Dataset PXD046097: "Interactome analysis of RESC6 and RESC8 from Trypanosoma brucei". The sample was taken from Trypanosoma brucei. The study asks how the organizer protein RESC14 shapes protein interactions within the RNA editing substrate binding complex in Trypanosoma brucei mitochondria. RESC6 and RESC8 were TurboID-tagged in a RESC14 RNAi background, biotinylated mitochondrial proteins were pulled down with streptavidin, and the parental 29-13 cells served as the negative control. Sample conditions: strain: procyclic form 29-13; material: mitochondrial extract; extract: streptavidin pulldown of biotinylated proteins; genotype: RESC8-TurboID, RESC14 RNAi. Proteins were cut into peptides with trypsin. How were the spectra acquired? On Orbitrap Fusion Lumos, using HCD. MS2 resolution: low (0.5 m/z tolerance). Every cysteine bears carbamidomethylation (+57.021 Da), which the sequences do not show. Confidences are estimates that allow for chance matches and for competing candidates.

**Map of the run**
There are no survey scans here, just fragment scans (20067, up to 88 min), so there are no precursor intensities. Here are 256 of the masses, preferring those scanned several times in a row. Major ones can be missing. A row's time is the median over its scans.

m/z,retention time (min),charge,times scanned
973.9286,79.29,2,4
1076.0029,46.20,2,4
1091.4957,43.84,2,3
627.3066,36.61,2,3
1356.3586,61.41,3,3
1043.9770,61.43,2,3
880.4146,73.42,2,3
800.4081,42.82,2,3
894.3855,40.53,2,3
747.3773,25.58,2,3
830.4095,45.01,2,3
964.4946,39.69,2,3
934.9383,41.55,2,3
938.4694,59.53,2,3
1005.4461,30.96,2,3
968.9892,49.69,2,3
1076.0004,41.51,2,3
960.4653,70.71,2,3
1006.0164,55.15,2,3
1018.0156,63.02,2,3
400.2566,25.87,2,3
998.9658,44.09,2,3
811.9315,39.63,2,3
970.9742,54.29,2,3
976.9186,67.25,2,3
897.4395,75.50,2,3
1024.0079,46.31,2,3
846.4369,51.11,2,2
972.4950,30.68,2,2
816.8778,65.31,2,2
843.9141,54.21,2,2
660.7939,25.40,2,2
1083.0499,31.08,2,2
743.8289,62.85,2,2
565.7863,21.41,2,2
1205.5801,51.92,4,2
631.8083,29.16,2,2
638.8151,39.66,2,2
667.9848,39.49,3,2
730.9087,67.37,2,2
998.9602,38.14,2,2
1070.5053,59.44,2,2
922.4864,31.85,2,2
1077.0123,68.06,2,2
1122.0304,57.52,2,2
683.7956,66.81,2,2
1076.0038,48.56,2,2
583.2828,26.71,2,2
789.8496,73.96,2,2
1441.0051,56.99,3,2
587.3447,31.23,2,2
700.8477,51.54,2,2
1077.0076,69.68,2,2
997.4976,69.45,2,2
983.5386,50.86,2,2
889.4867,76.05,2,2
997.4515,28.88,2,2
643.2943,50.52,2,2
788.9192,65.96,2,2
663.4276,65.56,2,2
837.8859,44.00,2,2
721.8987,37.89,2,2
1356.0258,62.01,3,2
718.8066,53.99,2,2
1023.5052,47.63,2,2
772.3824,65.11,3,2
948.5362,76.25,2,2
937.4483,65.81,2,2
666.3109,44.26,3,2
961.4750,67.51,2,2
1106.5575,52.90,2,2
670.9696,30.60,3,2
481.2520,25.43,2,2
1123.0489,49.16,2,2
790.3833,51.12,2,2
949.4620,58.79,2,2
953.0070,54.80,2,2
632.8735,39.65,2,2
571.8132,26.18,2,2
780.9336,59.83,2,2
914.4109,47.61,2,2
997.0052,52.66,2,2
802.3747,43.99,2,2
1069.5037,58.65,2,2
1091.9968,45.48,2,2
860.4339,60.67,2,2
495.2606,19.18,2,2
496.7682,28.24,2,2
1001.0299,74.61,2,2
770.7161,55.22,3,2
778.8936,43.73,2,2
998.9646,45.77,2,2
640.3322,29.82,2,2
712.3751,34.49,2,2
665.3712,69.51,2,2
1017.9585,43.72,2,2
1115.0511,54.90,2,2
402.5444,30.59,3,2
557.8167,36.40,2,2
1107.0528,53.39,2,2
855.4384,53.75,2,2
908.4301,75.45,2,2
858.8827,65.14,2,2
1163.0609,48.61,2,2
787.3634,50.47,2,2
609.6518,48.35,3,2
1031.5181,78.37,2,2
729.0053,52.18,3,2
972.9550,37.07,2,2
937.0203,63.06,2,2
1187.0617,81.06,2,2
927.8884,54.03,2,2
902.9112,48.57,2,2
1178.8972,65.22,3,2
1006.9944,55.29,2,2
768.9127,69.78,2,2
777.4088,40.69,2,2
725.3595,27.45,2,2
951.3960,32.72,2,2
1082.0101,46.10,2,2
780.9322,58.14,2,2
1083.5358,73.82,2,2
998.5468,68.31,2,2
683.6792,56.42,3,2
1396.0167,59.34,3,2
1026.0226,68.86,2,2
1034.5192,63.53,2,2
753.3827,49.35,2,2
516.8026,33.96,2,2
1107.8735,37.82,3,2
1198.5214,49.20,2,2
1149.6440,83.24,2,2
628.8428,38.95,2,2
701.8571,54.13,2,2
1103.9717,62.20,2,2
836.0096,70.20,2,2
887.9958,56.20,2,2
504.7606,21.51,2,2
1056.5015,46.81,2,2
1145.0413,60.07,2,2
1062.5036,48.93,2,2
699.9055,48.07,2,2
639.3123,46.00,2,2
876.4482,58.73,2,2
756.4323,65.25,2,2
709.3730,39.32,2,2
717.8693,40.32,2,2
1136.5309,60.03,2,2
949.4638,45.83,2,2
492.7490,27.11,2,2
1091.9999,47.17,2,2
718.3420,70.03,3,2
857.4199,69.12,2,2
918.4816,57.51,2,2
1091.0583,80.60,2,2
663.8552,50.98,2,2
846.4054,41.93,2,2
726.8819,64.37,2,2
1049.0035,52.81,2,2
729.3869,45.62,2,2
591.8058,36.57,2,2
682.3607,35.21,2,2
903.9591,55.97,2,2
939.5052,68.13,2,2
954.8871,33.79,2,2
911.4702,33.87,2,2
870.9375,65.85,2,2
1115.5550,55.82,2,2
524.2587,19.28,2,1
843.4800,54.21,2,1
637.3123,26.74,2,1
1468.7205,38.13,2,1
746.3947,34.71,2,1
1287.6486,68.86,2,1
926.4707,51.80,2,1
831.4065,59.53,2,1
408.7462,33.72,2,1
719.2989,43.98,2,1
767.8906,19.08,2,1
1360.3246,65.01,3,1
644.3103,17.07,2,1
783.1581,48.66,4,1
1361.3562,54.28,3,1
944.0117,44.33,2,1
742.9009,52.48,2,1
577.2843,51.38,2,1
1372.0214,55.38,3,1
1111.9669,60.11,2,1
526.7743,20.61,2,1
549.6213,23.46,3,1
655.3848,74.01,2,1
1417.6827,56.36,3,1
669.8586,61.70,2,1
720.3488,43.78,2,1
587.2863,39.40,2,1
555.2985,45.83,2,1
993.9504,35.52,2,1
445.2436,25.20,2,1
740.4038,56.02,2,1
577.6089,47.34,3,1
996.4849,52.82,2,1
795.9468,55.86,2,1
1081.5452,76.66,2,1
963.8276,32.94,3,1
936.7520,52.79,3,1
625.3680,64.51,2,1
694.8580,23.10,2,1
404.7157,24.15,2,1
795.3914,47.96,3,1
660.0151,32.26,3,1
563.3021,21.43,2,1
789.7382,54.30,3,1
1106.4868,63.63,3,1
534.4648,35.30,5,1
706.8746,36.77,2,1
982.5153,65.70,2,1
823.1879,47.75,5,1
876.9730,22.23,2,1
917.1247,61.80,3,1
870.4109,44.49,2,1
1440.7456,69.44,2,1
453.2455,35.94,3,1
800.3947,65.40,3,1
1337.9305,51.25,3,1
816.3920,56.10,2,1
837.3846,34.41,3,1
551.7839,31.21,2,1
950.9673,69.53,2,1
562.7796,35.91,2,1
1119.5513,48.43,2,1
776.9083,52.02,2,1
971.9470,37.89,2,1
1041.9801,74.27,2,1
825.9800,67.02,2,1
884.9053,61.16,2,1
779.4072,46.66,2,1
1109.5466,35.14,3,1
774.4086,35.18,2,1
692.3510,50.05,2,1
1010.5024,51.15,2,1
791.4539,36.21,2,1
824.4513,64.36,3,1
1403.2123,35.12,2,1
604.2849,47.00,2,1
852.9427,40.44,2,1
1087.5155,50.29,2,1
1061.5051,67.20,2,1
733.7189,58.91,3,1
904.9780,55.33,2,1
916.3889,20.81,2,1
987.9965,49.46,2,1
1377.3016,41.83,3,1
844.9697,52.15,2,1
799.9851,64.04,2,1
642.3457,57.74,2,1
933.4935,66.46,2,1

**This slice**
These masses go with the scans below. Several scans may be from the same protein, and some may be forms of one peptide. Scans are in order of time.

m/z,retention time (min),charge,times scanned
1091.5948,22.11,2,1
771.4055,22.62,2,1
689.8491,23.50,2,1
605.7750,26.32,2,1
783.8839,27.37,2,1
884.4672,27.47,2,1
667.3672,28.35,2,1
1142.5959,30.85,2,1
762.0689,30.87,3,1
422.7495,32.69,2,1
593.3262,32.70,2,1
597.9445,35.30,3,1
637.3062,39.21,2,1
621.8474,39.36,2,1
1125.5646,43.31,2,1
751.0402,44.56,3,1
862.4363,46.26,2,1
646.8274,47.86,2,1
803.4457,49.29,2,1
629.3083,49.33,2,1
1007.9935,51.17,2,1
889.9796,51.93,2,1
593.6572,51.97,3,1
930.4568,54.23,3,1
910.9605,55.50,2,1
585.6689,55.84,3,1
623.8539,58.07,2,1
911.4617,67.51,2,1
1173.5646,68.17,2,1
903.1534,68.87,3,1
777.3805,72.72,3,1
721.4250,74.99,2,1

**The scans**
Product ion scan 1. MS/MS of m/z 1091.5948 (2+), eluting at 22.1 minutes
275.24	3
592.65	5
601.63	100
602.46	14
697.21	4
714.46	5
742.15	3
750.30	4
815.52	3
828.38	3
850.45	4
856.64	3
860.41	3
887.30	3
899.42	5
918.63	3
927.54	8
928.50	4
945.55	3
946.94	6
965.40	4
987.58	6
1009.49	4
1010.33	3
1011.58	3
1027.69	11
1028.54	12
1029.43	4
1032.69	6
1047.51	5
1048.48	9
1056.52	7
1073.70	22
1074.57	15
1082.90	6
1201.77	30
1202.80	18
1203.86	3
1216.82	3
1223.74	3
Likeliest peptide: unknown

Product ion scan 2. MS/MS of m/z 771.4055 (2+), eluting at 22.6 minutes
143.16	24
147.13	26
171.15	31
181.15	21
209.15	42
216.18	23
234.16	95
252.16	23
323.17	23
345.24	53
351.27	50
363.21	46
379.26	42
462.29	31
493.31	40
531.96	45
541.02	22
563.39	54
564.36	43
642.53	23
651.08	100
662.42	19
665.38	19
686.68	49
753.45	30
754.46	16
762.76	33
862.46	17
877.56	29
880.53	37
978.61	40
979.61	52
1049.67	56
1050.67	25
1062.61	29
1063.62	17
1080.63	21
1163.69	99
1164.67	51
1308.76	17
Likeliest peptide: AVAHNATSQVTVESK
Estimated confidence: firm, 99%
From: REH2 DRSM domain-containing protein (Tb03.26J7.370, Q580M1)
Annotation:
mz,ion
147.13,y1
234.16,y2
363.21,y3
462.29,y4
563.39,y5
662.42,y6
877.56,y8
978.61,y9
1049.67,y10
1163.69,y11
651.08,y12^2+
686.68,y13^2+
171.15,b2
379.26,b4
493.31,b5
665.38,b7
880.53,b9
979.61,b10
1080.63,b11
541.02,b11^2+
1308.76,b13
216.18,y2-H2O
345.24,y3-H2O
862.46,b9-H2O
1062.61,b11-H2O
143.16,a2
351.27,a4
762.76,parent-H2O^2+
1050.67,y10 isotope
1164.67,y11 isotope

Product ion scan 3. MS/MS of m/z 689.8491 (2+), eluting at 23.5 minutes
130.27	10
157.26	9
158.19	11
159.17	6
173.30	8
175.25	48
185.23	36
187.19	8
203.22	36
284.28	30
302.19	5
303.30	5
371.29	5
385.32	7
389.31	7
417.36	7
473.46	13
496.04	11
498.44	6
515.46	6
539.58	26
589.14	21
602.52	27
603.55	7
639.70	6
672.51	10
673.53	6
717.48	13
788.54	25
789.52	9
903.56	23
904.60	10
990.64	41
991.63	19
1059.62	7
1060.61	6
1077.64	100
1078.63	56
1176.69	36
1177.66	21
Likeliest peptide: TTVSSDADEGLKR
Estimated confidence: firm, 99%
From: REH2 DRSM domain-containing protein (Tb03.26J7.370, Q580M1)
Annotation:
mz,ion
303.30,y2
473.46,y4
602.52,y5
717.48,y6
788.54,y7
903.56,y8
990.64,y9
496.04,y9^2+
1077.64,y10
539.58,y10^2+
1176.69,y11
589.14,y11^2+
639.70,y12^2+
203.22,b2
302.19,b3
389.31,b4
157.26,y1-H2O
158.19,y1-NH3
1059.62,y10-H2O
185.23,b2-H2O
284.28,b3-H2O
371.29,b4-H2O
175.25,y1 or a2
603.55,y5 isotope
789.52,y7 isotope
904.60,y8 isotope
991.63,y9 isotope
1078.63,y10 isotope
1177.66,y11 isotope

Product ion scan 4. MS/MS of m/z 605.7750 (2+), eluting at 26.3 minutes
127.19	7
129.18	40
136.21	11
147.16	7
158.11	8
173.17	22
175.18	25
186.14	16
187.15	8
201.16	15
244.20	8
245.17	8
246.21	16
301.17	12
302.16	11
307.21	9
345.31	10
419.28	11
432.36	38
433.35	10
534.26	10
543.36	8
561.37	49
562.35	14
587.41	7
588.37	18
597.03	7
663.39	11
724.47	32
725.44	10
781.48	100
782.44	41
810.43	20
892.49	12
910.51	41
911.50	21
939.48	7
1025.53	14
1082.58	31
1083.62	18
Likeliest peptide: GAGDEGYESVAR
Estimated confidence: firm, 99%
From: REH2 DRSM domain-containing protein (Tb03.26J7.370, Q580M1)
Annotation:
mz,ion
175.18,y1
246.21,y2
345.31,y3
432.36,y4
561.37,y5
724.47,y6
781.48,y7
910.51,y8
1025.53,y9
1082.58,y10
129.18,b2
186.14,b3
301.17,b4
543.36,y5-H2O
892.49,y8-H2O
597.03,parent-H2O^2+
136.21,imm(Y)
433.35,y4 isotope
562.35,y5 isotope
725.44,y6 isotope
782.44,y7 isotope
911.50,y8 isotope
1083.62,y10 isotope

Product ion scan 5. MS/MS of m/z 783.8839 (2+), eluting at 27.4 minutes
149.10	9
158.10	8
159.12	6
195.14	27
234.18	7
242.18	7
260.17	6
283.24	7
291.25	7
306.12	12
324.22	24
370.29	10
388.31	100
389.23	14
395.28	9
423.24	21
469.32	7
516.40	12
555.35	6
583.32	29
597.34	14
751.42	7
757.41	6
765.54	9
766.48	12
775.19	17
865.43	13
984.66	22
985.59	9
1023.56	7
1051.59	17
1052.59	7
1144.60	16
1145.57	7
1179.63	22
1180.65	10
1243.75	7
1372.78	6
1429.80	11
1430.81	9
Likeliest peptide: HGEVCPANWKPGSK
Estimated confidence: firm, 99%
From: thioredoxin-dependent peroxiredoxin (Tb09.160.4250, Q38EX8)
Annotation:
mz,ion
234.18,y2
291.25,y3
388.31,y4
516.40,y5
984.66,y9
1144.60,y10
1243.75,y11
1372.78,y12
1429.80,y13
195.14,b2
324.22,b3
423.24,b4
583.32,b5
751.42,b7
865.43,b8
1051.59,b9
1179.63,b10
370.29,y4-H2O
306.12,b3-H2O
395.28,a4
555.35,a5
1023.56,a9
775.19,parent-H2O^2+
389.23,y4 isotope
985.59,y9 isotope
1052.59,b9 isotope
1145.57,y10 isotope
1180.65,b10 isotope
1430.81,y13 isotope

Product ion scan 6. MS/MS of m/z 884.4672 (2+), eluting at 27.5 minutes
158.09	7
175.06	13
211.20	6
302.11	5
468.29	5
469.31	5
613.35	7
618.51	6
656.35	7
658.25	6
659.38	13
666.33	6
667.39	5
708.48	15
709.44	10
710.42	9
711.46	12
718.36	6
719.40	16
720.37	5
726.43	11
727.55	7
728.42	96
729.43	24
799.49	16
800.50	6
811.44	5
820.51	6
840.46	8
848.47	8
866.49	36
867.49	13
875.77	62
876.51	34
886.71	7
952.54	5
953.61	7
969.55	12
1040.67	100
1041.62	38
Likeliest peptide: RVQSAADAPGPQGALSSR
Estimated confidence: good, 90%
From: REH2 DRSM domain-containing protein (Tb03.26J7.370, Q580M1)
Annotation:
mz,ion
175.06,y1
718.36,y7
969.55,y10
1040.67,y11
613.35,b6
728.42,b7
799.49,b8
953.61,b10
158.09,y1-NH3
952.54,y10-NH3
711.46,b7-NH3
875.77,parent-H2O^2+
729.43,b7 isotope
800.50,b8 isotope
1041.62,y11 isotope

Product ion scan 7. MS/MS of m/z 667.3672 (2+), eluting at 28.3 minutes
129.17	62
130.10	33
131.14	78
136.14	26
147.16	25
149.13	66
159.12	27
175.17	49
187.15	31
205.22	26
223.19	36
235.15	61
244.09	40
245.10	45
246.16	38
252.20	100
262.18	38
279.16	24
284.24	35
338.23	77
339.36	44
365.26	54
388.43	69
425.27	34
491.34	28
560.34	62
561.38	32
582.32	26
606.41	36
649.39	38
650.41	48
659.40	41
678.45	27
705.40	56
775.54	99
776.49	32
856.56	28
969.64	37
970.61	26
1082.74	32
Likeliest peptide: NHLITLQTEHK
Estimated confidence: firm, 99%
From: cysteine desulfurase (Tb11.55.0013, Q386Y7)
Annotation:
mz,ion
147.16,y1
284.24,y2
856.56,y7
969.64,y8
1082.74,y9
252.20,b2
365.26,b3
129.17,y1-H2O
235.15,b2-NH3
970.61,y8 isotope

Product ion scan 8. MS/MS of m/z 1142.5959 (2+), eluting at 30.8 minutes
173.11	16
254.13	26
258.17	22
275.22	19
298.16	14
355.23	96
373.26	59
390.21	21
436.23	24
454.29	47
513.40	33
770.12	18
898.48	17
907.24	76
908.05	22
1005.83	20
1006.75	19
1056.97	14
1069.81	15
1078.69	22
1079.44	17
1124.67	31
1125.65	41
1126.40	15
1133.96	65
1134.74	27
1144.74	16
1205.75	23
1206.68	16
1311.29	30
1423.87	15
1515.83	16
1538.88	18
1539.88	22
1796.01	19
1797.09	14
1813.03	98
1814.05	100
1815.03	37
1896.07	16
Likeliest peptide: ATVTVPVTPVRGSEEENKDQK
Estimated confidence: good, 90%
From: REH2 DRSM domain-containing protein (Tb03.26J7.370, Q580M1)
Annotation:
mz,ion
275.22,y2
390.21,y3
1515.83,y13
1813.03,y16
907.24,y16^2+
1056.97,y19^2+
173.11,b2
373.26,b4
1005.83,b19^2+
1069.81,b20^2+
258.17,y2-NH3
1796.01,y16-NH3
254.13,b3-H2O
355.23,b4-H2O
454.29,b5-H2O
1133.96,parent-H2O^2+
1797.09,y16-NH3 isotope
1814.05,y16 isotope

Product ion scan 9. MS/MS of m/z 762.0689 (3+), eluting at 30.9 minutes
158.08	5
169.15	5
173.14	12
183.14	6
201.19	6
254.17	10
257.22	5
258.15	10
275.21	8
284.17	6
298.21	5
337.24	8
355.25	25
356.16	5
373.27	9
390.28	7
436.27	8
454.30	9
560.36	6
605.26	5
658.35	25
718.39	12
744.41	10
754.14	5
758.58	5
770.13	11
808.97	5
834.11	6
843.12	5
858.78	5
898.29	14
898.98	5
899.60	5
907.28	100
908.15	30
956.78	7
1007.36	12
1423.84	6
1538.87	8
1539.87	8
The same neutral mass as scan 8, at another charge and at about the same time. Recurring here: scan 8's b2, b4, y2, y3 and y16^2+.
Likeliest peptide: ATVTVPVTPVRGSEEENKDQK
Estimated confidence: good, 90%
From: REH2 DRSM domain-containing protein (Tb03.26J7.370, Q580M1)
Annotation:
mz,ion
275.21,y2
390.28,y3
758.58,y13^2+
808.97,y14^2+
858.78,y15^2+
907.28,y16^2+
605.26,y16^3+
956.78,y17^2+
1007.36,y18^2+
173.14,b2
373.27,b4
257.22,y2-H2O
258.15,y2-NH3
744.41,y6-NH3
898.29,y16-H2O^2+
254.17,b3-H2O
355.25,b4-H2O
454.30,b5-H2O
356.16,b4-H2O isotope

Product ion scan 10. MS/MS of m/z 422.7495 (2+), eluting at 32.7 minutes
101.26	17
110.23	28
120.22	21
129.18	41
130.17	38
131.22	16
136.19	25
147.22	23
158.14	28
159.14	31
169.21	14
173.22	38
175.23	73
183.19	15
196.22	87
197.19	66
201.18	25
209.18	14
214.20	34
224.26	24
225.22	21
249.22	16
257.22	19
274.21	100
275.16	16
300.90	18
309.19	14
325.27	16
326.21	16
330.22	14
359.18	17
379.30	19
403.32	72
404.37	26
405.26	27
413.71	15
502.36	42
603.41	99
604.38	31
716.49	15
Likeliest peptide: QLTVEVR
Estimated confidence: firm, 99%
From: REH2 DRSM domain-containing protein (Tb03.26J7.370, Q580M1)
Annotation:
mz,ion
175.23,y1
274.21,y2
403.32,y3
502.36,y4
603.41,y5
716.49,y6
158.14,y1-NH3
257.22,y2-NH3
224.26,b2-H2O
325.27,b3-H2O
326.21,b3-NH3
101.26,a1
214.20,a2
413.71,parent-H2O^2+
404.37,y3 isotope
604.38,y5 isotope

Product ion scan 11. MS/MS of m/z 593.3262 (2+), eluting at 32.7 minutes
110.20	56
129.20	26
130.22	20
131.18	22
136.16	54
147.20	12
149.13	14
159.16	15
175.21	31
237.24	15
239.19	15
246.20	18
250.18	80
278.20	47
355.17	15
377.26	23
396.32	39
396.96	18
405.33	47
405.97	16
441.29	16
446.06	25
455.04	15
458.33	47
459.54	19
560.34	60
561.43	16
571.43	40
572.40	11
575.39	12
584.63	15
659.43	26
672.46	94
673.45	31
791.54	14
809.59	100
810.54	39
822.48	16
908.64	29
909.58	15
Likeliest peptide: NYVHTLPSVR
Estimated confidence: firm, 99%
From: REH2 DRSM domain-containing protein (Tb03.26J7.370, Q580M1)
Annotation:
mz,ion
175.21,y1
458.33,y4
571.43,y5
672.46,y6
809.59,y7
405.33,y7^2+
908.64,y8
455.04,y8^2+
278.20,b2
377.26,b3
441.29,y4-NH3
791.54,y7-H2O
250.18,a2
584.63,parent-H2O^2+
110.20,imm(H)
136.16,imm(Y)
572.40,y5 isotope
673.45,y6 isotope
810.54,y7 isotope
909.58,y8 isotope

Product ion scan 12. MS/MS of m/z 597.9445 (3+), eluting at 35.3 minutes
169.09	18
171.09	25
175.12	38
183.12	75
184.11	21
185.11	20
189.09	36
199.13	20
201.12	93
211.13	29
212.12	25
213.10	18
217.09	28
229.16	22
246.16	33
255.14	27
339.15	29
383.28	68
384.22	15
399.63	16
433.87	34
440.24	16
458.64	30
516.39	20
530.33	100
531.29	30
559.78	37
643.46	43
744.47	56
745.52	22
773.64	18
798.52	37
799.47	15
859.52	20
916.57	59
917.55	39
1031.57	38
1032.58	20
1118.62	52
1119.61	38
Likeliest peptide: EVQTSESDGDTLFHAR
Estimated confidence: firm, 99%
From: REH2 DRSM domain-containing protein (Tb03.26J7.370, Q580M1)
Annotation:
mz,ion
175.12,y1
246.16,y2
383.28,y3
530.33,y4
643.46,y5
744.47,y6
859.52,y7
916.57,y8
1031.57,y9
1118.62,y10
559.78,y10^2+
229.16,b2
211.13,b2-H2O
440.24,b4-H2O
201.12,a2
458.64,y8^2+ or b9-H2O^2+
773.64,y14-H2O^2+ or b14^2+
384.22,y3 isotope
531.29,y4 isotope
745.52,y6 isotope
917.55,y8 isotope
1032.58,y9 isotope
1119.61,y10 isotope

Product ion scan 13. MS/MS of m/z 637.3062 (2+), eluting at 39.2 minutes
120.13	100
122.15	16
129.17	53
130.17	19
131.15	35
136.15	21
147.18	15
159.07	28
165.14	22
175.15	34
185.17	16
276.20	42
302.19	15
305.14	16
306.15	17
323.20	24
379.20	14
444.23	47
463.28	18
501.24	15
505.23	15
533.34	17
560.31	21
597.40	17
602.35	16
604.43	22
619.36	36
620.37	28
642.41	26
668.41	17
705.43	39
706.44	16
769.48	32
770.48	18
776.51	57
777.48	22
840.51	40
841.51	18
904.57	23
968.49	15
Likeliest peptide: SAFQATAQM[Oxidation]FR
Estimated confidence: firm, 99%
From: REH2 DRSM domain-containing protein (Tb03.26J7.370, Q580M1)
Annotation:
mz,ion
175.15,y1
597.40,y4
668.41,y5
769.48,y6
840.51,y7
968.49,y8
159.07,b2
306.15,b3
505.23,b5
305.14,y2-NH3
131.15,a2
120.13,imm(F)
770.48,y6 isotope
841.51,y7 isotope

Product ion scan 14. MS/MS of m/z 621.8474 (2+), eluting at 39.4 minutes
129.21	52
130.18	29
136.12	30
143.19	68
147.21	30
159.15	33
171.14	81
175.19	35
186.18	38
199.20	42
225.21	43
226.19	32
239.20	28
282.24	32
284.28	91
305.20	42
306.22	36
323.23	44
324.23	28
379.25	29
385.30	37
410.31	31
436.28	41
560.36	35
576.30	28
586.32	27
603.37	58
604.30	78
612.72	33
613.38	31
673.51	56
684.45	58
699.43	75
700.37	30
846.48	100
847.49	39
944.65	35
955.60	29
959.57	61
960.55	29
Likeliest peptide: AVILFGEQHTK
Estimated confidence: firm, 99%
From: Nitroreductase domain-containing protein (Tb07.13M20.460, Q57YA8)
Annotation:
mz,ion
147.21,y1
385.30,y3
699.43,y6
846.48,y7
959.57,y8
586.32,y10^2+
171.14,b2
284.28,b3
129.21,y1-H2O
379.25,b4-H2O
143.19,a2
612.72,parent-H2O^2+
700.37,y6 isotope
847.49,y7 isotope
960.55,y8 isotope

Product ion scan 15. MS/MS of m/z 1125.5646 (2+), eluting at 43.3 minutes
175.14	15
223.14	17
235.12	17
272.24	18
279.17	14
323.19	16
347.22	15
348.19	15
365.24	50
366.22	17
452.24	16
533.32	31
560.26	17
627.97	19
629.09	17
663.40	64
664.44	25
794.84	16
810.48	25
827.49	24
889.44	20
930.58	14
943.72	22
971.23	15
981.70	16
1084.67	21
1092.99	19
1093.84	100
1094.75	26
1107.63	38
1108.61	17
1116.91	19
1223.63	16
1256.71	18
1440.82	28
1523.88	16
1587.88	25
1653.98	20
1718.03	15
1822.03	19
Likeliest peptide: LNHPAPHFNEVALM[Oxidation]PNGTFK
Estimated confidence: good, 90%
From: thioredoxin-dependent peroxiredoxin (Tb09.160.4250, Q38EX8)
Annotation:
mz,ion
452.24,y4
663.40,y6
810.48,y7
1093.84,y10
1718.03,y15
943.72,y17^2+
365.24,b3
533.32,b5
1256.71,b11
1440.82,b13
1587.88,b14
347.22,b3-H2O
1116.91,parent-H2O^2+
366.22,b3 isotope
664.44,y6 isotope
1094.75,y10 isotope

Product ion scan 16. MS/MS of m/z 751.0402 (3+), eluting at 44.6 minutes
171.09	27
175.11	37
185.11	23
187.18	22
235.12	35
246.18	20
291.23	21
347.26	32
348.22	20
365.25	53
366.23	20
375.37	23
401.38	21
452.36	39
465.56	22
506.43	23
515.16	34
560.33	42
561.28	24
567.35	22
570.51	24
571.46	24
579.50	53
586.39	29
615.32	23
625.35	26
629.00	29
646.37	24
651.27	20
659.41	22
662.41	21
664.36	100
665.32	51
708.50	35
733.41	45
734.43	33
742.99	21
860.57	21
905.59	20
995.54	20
Likeliest peptide: LNHPAPHFNEVALM[Oxidation]PN[Deamidated]GTFK
Estimated confidence: good, 90%
From: thioredoxin-dependent peroxiredoxin (Tb09.160.4250, Q38EX8)
Annotation:
mz,ion
452.36,y4
567.35,y5
664.36,y6
995.54,y9
742.99,y13^2+
365.25,b3
579.50,b10^2+
629.00,b11^2+
646.37,y6-H2O
347.26,b3-H2O
570.51,b10-H2O^2+
665.32,y6 isotope

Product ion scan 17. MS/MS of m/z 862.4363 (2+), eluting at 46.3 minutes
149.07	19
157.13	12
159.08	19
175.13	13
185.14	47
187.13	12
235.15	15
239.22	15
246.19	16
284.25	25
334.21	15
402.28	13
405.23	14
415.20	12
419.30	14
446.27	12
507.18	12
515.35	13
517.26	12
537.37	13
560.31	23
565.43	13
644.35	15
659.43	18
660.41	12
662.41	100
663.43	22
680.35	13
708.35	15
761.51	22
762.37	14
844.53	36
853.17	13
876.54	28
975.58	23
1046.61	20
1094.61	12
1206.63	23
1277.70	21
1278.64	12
Likeliest peptide: IAVYACAVDVPSTETK
Estimated confidence: firm, 99%
From: CCT-theta (Tb10.6k15.2330, Q38AE5)
Annotation:
mz,ion
565.43,y5
662.41,y6
761.51,y7
876.54,y8
975.58,y9
1046.61,y10
1206.63,y11
1277.70,y12
185.14,b2
284.25,b3
644.35,y6-H2O
157.13,a2
419.30,a4
663.43,y6 isotope
1278.64,y12 isotope

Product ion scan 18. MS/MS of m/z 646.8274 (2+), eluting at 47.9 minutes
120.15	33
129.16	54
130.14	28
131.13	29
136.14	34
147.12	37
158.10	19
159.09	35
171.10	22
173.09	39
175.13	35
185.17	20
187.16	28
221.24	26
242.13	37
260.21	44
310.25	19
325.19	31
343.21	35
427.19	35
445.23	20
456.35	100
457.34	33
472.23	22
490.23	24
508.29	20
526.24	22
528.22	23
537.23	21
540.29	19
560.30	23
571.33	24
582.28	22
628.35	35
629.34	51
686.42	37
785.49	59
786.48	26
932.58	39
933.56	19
Likeliest peptide: DGSTFVDDPVIK
Estimated confidence: firm, 99%
From: CCT-theta (Tb10.6k15.2330, Q38AE5)
Annotation:
mz,ion
147.12,y1
260.21,y2
456.35,y4
571.33,y5
686.42,y6
785.49,y7
932.58,y8
173.09,b2
508.29,b5
129.16,y1-H2O
343.21,b4-H2O
490.23,b5-H2O
242.13,b3-H2O or y2-H2O
120.15,imm(F)
457.34,y4 isotope
786.48,y7 isotope
933.56,y8 isotope

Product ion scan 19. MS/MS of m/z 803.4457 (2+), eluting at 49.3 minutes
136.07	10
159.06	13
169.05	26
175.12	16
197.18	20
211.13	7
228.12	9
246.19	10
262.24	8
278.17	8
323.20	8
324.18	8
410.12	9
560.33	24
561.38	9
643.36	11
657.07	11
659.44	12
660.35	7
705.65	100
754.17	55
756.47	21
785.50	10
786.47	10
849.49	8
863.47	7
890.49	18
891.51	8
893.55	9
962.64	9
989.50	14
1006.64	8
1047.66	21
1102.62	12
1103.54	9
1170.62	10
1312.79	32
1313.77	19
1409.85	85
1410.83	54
Likeliest peptide: VPPPLLVSCGVSQPR
Estimated confidence: firm, 99%
From: REH2 DRSM domain-containing protein (Tb03.26J7.370, Q580M1)
Annotation:
mz,ion
175.12,y1
643.36,y6
890.49,y8
989.50,y9
1102.62,y10
1312.79,y12
657.07,y12^2+
1409.85,y13
705.65,y13^2+
754.17,y14^2+
197.18,b2
785.50,b8-H2O
169.05,a2
891.51,y8 isotope
1103.54,y10 isotope
1313.77,y12 isotope
1410.83,y13 isotope

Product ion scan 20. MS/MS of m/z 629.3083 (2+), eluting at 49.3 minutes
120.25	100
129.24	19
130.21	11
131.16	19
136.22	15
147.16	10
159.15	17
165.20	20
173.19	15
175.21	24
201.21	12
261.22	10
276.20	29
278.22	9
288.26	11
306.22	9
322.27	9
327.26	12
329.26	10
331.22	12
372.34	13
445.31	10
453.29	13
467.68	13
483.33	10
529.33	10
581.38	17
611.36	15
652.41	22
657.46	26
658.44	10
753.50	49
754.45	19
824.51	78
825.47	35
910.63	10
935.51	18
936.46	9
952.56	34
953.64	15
Relative to scan 13, this peptide measures about 16.00 Da lighter. Shared peaks include that scan's b2, b3 and y1. Shifted by that mass: that scan's y4 to 581.38, y5 to 652.41, y6 to 753.50, y7 to 824.51, y8 to 952.56.
Likeliest peptide: SAFQATAQMFR
Estimated confidence: firm, 99%
From: REH2 DRSM domain-containing protein (Tb03.26J7.370, Q580M1)
Annotation:
mz,ion
175.21,y1
322.27,y2
453.29,y3
581.38,y4
652.41,y5
753.50,y6
824.51,y7
952.56,y8
159.15,b2
306.22,b3
935.51,y8-NH3
288.26,b3-H2O
131.16,a2
278.22,a3
120.25,imm(F)
754.45,y6 isotope
825.47,y7 isotope
953.64,y8 isotope

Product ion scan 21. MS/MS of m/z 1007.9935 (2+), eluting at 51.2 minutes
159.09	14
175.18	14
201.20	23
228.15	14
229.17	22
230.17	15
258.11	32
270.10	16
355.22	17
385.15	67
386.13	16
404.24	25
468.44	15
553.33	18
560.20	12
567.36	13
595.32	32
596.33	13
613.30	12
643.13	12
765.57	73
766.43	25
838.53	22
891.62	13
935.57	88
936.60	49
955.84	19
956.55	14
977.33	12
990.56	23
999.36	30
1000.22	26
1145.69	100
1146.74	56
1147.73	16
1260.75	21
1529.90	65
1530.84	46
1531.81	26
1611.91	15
Likeliest peptide: WAPMPGDDPLPPSTPSPPR
Estimated confidence: firm, 99%
From: REH2 DRSM domain-containing protein (Tb03.26J7.370, Q580M1)
Annotation:
mz,ion
175.18,y1
553.33,y5
838.53,y8
935.57,y9
468.44,y9^2+
1145.69,y11
1260.75,y12
1529.90,y15
765.57,y15^2+
258.11,b2
355.22,b3
999.36,parent-H2O^2+
936.60,y9 isotope
1146.74,y11 isotope
1530.84,y15 isotope

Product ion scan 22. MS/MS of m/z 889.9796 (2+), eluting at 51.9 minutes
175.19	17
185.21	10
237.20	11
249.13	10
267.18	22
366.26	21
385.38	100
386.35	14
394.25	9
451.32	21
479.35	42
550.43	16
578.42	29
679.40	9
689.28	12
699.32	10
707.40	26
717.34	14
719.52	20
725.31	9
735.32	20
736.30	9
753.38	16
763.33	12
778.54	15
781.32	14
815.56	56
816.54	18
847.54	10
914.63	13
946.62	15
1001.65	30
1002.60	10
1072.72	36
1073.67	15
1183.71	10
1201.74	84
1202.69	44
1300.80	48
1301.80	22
Likeliest peptide: LVEHVEASVPAFDPLR
Estimated confidence: firm, 99%
From: REH2 DRSM domain-containing protein (Tb03.26J7.370, Q580M1)
Annotation:
mz,ion
175.19,y1
385.38,y3
815.56,y7
914.63,y8
1001.65,y9
1072.72,y10
1201.74,y11
1300.80,y12
719.52,y13^2+
479.35,b4
578.42,b5
707.40,b6
778.54,b7
1183.71,y11-H2O
847.54,b8-H2O
946.62,b9-H2O
185.21,a2
451.32,a4
550.43,a5
679.40,a6
386.35,y3 isotope
816.54,y7 isotope
1002.60,y9 isotope
1073.67,y10 isotope
1202.69,y11 isotope
1301.80,y12 isotope

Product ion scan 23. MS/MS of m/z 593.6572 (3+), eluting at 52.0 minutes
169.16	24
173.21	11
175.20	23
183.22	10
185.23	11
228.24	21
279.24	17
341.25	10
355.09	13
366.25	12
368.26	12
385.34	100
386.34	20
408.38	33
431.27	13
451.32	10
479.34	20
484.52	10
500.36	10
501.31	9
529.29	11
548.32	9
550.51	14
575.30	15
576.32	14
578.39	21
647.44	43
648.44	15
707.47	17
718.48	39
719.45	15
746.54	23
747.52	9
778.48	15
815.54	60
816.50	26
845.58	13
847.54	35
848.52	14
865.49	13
The same neutral mass as scan 22, at another charge and at about the same time. Recurring here: that scan's b4, b5, b6, b7, y1, y3 and y7.
Likeliest peptide: LVEHVEASVPAFDPLR
Estimated confidence: firm, 99%
From: REH2 DRSM domain-containing protein (Tb03.26J7.370, Q580M1)
Annotation:
mz,ion
175.20,y1
385.34,y3
500.36,y4
647.44,y5
718.48,y6
815.54,y7
408.38,y7^2+
479.34,b4
578.39,b5
707.47,b6
778.48,b7
865.49,b8
746.54,b14^2+
368.26,y3-NH3
847.54,b8-H2O
185.23,a2
451.32,a4
386.34,y3 isotope
648.44,y5 isotope
816.50,y7 isotope
848.52,b8-H2O isotope

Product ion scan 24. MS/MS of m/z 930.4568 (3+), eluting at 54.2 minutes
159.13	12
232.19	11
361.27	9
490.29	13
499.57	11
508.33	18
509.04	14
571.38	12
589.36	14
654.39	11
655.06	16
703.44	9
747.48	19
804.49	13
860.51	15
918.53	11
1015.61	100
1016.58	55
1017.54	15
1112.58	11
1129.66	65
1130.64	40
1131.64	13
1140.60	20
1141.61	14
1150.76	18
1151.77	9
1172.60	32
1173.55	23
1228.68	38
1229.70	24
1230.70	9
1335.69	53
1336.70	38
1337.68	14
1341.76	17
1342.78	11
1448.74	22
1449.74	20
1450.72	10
Likeliest peptide: SDWSLKPDADGYIIVNPNTNVEEGR
Estimated confidence: firm, 99%
From: REH2 DRSM domain-containing protein (Tb03.26J7.370, Q580M1)
Annotation:
mz,ion
232.19,y2
361.27,y3
490.29,y4
703.44,y6
804.49,y7
918.53,y8
1015.61,y9
508.33,y9^2+
1129.66,y10
1228.68,y11
1341.76,y12
1172.60,b11
1335.69,b12
1448.74,b13
1150.76,b21^2+
1112.58,y10-NH3
571.38,b5-H2O or y5-H2O
589.36,y5 or b5
159.13,imm(W)
1016.58,y9 isotope
1130.64,y10 isotope
1173.55,b11 isotope
1229.70,y11 isotope
1336.70,b12 isotope
1342.78,y12 isotope
1449.74,b13 isotope

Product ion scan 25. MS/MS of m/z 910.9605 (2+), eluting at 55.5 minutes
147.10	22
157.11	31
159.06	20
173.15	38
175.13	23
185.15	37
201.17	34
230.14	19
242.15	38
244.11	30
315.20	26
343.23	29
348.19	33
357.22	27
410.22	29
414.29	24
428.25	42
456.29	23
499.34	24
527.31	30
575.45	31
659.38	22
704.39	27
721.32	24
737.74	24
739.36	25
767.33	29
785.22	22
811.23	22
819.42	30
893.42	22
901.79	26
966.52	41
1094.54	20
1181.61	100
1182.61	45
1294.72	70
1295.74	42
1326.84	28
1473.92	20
Likeliest peptide: ALGADVLSQFDESQNVK
Estimated confidence: firm, 99%
From: CCT-beta (Tb11.42.0003, Q386W9)
Annotation:
mz,ion
147.10,y1
575.45,y5
704.39,y6
819.42,y7
966.52,y8
1094.54,y9
1181.61,y10
1294.72,y11
185.15,b2
242.15,b3
428.25,b5
527.31,b6
343.23,y3-NH3
410.22,b5-H2O
157.11,a2
499.34,a6
901.79,parent-H2O^2+
1182.61,y10 isotope
1295.74,y11 isotope

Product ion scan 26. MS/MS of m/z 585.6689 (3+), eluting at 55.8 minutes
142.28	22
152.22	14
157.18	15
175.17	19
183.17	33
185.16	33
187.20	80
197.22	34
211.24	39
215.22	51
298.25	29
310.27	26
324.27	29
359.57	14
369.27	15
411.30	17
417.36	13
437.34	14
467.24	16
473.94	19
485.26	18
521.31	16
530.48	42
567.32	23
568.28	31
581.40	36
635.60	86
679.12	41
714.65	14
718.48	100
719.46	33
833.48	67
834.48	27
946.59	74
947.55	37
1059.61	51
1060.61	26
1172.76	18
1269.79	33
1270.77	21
Likeliest peptide: LTLASPLLLDHGSVYR
Estimated confidence: firm, 99%
From: REH2 DRSM domain-containing protein (Tb03.26J7.370, Q580M1)
Annotation:
mz,ion
175.17,y1
437.34,y3
581.40,y5
718.48,y6
833.48,y7
417.36,y7^2+
946.59,y8
473.94,y8^2+
1059.61,y9
530.48,y9^2+
1172.76,y10
1269.79,y11
635.60,y11^2+
679.12,y12^2+
714.65,y13^2+
215.22,b2
157.18,y1-H2O
521.31,y9-H2O^2+
197.22,b2-H2O
310.27,b3-H2O
187.20,a2
719.46,y6 isotope
834.48,y7 isotope
947.55,y8 isotope
1060.61,y9 isotope
1270.77,y11 isotope

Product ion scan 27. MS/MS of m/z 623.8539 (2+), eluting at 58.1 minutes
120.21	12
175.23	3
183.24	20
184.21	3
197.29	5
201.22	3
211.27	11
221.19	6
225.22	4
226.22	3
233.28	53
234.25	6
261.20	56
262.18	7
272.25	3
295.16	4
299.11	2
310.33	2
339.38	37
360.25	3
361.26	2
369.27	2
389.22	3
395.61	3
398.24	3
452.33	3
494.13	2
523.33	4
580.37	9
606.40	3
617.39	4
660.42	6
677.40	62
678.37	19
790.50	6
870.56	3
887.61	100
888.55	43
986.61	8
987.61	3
Likeliest peptide: LFVPLPGAYGGR
Estimated confidence: firm, 99%
From: REH2 DRSM domain-containing protein (Tb03.26J7.370, Q580M1)
Annotation:
mz,ion
175.23,y1
452.33,y4
523.33,y5
580.37,y6
677.40,y7
339.38,y7^2+
790.50,y8
887.61,y9
986.61,y10
261.20,b2
360.25,b3
272.25,y3-NH3
660.42,y7-NH3
870.56,y9-NH3
233.28,a2
120.21,imm(F)
678.37,y7 isotope
888.55,y9 isotope

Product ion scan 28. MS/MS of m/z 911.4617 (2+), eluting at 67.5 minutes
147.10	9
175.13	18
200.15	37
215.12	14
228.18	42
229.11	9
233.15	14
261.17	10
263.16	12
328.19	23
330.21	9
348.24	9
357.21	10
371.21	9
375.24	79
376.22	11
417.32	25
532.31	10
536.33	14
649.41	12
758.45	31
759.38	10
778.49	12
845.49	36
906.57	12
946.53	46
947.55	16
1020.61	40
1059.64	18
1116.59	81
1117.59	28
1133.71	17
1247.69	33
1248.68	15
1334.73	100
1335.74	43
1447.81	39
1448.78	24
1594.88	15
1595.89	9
Likeliest peptide: NLFISMGLTSPEDLER
Estimated confidence: firm, 99%
From: REH2 DRSM domain-containing protein (Tb03.26J7.370, Q580M1)
Annotation:
mz,ion
175.13,y1
417.32,y3
532.31,y4
758.45,y6
845.49,y7
946.53,y8
1059.64,y9
1116.59,y10
1247.69,y11
1334.73,y12
1447.81,y13
1594.88,y14
228.18,b2
375.24,b3
357.21,b3-H2O
200.15,a2
1133.71,a11
376.22,b3 isotope
759.38,y6 isotope
947.55,y8 isotope
1117.59,y10 isotope
1248.68,y11 isotope
1335.74,y12 isotope
1448.78,y13 isotope
1595.89,y14 isotope

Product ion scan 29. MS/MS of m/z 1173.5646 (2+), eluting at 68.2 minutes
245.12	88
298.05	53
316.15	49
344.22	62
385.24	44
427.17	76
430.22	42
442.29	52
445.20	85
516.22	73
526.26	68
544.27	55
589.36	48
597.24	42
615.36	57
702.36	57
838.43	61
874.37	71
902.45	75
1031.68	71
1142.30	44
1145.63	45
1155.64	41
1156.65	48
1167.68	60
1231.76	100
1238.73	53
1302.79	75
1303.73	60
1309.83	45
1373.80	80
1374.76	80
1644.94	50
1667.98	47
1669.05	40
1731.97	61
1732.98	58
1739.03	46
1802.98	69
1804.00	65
Likeliest peptide: EADEVASGDVAASLESLLM[Oxidation]SHAK
Estimated confidence: firm, 99%
From: REH2 DRSM domain-containing protein (Tb03.26J7.370, Q580M1)
Annotation:
mz,ion
442.29,y4
589.36,y5
1031.68,y9
1231.76,y11
1302.79,y12
1373.80,y13
1644.94,y16
1731.97,y17
1802.98,y18
316.15,b3
445.20,b4
544.27,b5
615.36,b6
874.37,b9
427.17,b4-H2O
526.26,b5-H2O
597.24,b6-H2O
702.36,b7 or y6
902.45,y8 or y18^2+
1303.73,y12 isotope
1374.76,y13 isotope
1732.98,y17 isotope
1804.00,y18 isotope

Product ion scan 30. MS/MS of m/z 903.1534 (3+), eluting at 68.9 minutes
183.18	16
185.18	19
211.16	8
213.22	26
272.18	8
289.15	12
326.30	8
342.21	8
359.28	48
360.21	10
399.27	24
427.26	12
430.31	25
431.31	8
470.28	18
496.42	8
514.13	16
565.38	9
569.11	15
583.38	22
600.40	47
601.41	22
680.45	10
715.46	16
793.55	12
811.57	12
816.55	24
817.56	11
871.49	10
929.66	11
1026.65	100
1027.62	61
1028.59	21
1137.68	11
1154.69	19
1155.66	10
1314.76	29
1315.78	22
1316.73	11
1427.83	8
Likeliest peptide: VLLTSSPIPTAEALCQPLTDGLAPSR
Estimated confidence: firm, 99%
From: REH2 DRSM domain-containing protein (Tb03.26J7.370, Q580M1)
Annotation:
mz,ion
359.28,y3
430.31,y4
272.18,y5^2+
600.40,y6
715.46,y7
816.55,y8
929.66,y9
1026.65,y10
514.13,y10^2+
1154.69,y11
1314.76,y12
1427.83,y13
213.22,b2
326.30,b3
427.26,b4
811.57,b8
342.21,y3-NH3
1137.68,y11-NH3
496.42,b5-H2O
680.45,b7-H2O
793.55,b8-H2O
185.18,a2
583.38,b6-H2O or y6-NH3
360.21,y3 isotope
431.31,y4 isotope
817.56,y8 isotope
1027.62,y10 isotope
1155.66,y11 isotope
1315.78,y12 isotope

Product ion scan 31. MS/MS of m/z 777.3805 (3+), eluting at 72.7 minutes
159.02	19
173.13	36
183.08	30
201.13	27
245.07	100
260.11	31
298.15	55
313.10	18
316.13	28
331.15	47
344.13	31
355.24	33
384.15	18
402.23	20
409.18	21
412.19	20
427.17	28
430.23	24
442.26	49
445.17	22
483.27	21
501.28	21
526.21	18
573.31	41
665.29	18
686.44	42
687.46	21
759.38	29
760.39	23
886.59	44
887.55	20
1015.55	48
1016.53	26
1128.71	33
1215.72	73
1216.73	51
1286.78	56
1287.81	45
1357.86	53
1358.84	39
Against scan 29, the neutral mass is about 15.99 Da lighter. The peaks in common include that scan's b3, b4 and y4. Shifted by that mass: scan 29's y5 to 573.31, y9 to 1015.55, y11 to 1215.72, y12 to 1286.78, y13 to 1357.86.
Likeliest peptide: EADEVASGDVAASLESLLMSHAK
Estimated confidence: firm, 99%
From: REH2 DRSM domain-containing protein (Tb03.26J7.370, Q580M1)
Annotation:
mz,ion
355.24,y3
442.26,y4
573.31,y5
686.44,y6
886.59,y8
1015.55,y9
1128.71,y10
1215.72,y11
1286.78,y12
1357.86,y13
201.13,b2
316.13,b3
445.17,b4
759.38,b8
298.15,b3-H2O
427.17,b4-H2O
526.21,b5-H2O
173.13,a2
687.46,y6 isotope
887.55,y8 isotope
1016.53,y9 isotope
1216.73,y11 isotope
1287.81,y12 isotope
1358.84,y13 isotope

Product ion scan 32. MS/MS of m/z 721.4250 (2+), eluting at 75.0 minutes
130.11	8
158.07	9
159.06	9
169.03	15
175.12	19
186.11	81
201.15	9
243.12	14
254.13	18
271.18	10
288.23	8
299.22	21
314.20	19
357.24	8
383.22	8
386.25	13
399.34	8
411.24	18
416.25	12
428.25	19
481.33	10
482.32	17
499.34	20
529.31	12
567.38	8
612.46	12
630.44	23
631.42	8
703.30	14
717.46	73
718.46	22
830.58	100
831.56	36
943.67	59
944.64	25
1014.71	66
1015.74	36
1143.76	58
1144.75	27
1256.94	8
Likeliest peptide: ANIEAILSTLQIR
Estimated confidence: firm, 99%
From: Uncharacterized protein (Tb10.6k15.2670, Q38AH6)
Annotation:
mz,ion
175.12,y1
288.23,y2
416.25,y3
529.31,y4
630.44,y5
717.46,y6
830.58,y7
943.67,y8
1014.71,y9
1143.76,y10
1256.94,y11
186.11,b2
299.22,b3
428.25,b4
499.34,b5
399.34,y3-NH3
169.03,b2-NH3
411.24,b4-NH3
481.33,b5-H2O
482.32,b5-NH3
158.07,a2 or y1-NH3
271.18,a3 or y2-NH3
612.46,b6 or y5-H2O
631.42,y5 isotope
718.46,y6 isotope
831.56,y7 isotope
944.64,y8 isotope
1015.74,y9 isotope
1144.75,y10 isotope

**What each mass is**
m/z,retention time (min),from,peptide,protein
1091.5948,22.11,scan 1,unknown,-
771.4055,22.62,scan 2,AVAHNATSQVTVESK,Tb03.26J7.370
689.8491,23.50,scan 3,TTVSSDADEGLKR,Tb03.26J7.370
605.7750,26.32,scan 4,GAGDEGYESVAR,Tb03.26J7.370
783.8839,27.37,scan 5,HGEVCPANWKPGSK,thioredoxin-dependent peroxiredoxin (Q38EX8)
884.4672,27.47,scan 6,RVQSAADAPGPQGALSSR,Tb03.26J7.370
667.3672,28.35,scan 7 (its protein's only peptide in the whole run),NHLITLQTEHK,cysteine desulfurase (Q386Y7) (rests on one peptide)
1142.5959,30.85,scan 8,ATVTVPVTPVRGSEEENKDQK,Tb03.26J7.370
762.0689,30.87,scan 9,ATVTVPVTPVRGSEEENKDQK,Tb03.26J7.370
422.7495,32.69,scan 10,QLTVEVR,Tb03.26J7.370
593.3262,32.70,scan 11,NYVHTLPSVR,Tb03.26J7.370
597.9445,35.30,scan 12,EVQTSESDGDTLFHAR,Tb03.26J7.370
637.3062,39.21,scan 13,SAFQATAQM[Oxidation]FR,Tb03.26J7.370
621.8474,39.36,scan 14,AVILFGEQHTK,Tb07.13M20.460
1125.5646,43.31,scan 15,LNHPAPHFNEVALM[Oxidation]PNGTFK,thioredoxin-dependent peroxiredoxin (Q38EX8)
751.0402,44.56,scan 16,LNHPAPHFNEVALM[Oxidation]PN[Deamidated]GTFK,thioredoxin-dependent peroxiredoxin (Q38EX8)
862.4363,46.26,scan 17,IAVYACAVDVPSTETK,CCT-theta (Q38AE5)
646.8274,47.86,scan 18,DGSTFVDDPVIK,CCT-theta (Q38AE5)
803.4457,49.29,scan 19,VPPPLLVSCGVSQPR,Tb03.26J7.370
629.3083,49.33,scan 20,SAFQATAQMFR,Tb03.26J7.370
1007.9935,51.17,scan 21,WAPMPGDDPLPPSTPSPPR,Tb03.26J7.370
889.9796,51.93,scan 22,LVEHVEASVPAFDPLR,Tb03.26J7.370
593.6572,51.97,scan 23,LVEHVEASVPAFDPLR,Tb03.26J7.370
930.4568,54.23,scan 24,SDWSLKPDADGYIIVNPNTNVEEGR,Tb03.26J7.370
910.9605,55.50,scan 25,ALGADVLSQFDESQNVK,CCT-beta (Q386W9)
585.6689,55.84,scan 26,LTLASPLLLDHGSVYR,Tb03.26J7.370
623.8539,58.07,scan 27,LFVPLPGAYGGR,Tb03.26J7.370
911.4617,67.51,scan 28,NLFISMGLTSPEDLER,Tb03.26J7.370
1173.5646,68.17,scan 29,EADEVASGDVAASLESLLM[Oxidation]SHAK,Tb03.26J7.370
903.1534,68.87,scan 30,VLLTSSPIPTAEALCQPLTDGLAPSR,Tb03.26J7.370
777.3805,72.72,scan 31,EADEVASGDVAASLESLLMSHAK,Tb03.26J7.370
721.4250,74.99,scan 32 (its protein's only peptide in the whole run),ANIEAILSTLQIR,Uncharacterized protein (Q38AH6) (rests on one peptide)

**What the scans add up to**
- Scans 2, 3, 4, 6, 8, 9, 10, 11, 12, 13, 19, 20, 21, 22, 23, 24, 26, 27, 28, 29, 30 and 31: 18 peptides of REH2 DRSM domain-containing protein (Tb03.26J7.370, Q580M1). These scans cover residues 156-208, 259-277, 313-328, 474-496, 551-571, 694-728, 755-767, 1188-1199, 1326-1336, 1426-1441, 1563-1604, 1626-1640 and 1650-1664 of its 1809 residues.
- Scans 5, 15 and 16: 2 peptides of thioredoxin-dependent peroxiredoxin (Tb09.160.4250, Q38EX8). These scans cover residues 8-27 and 169-182 of its 199 residues.
- Scans 17 and 18: 2 peptides of CCT-theta (Tb10.6k15.2330, Q38AE5). These scans cover residues 14-25 and 234-249 of its 537 residues.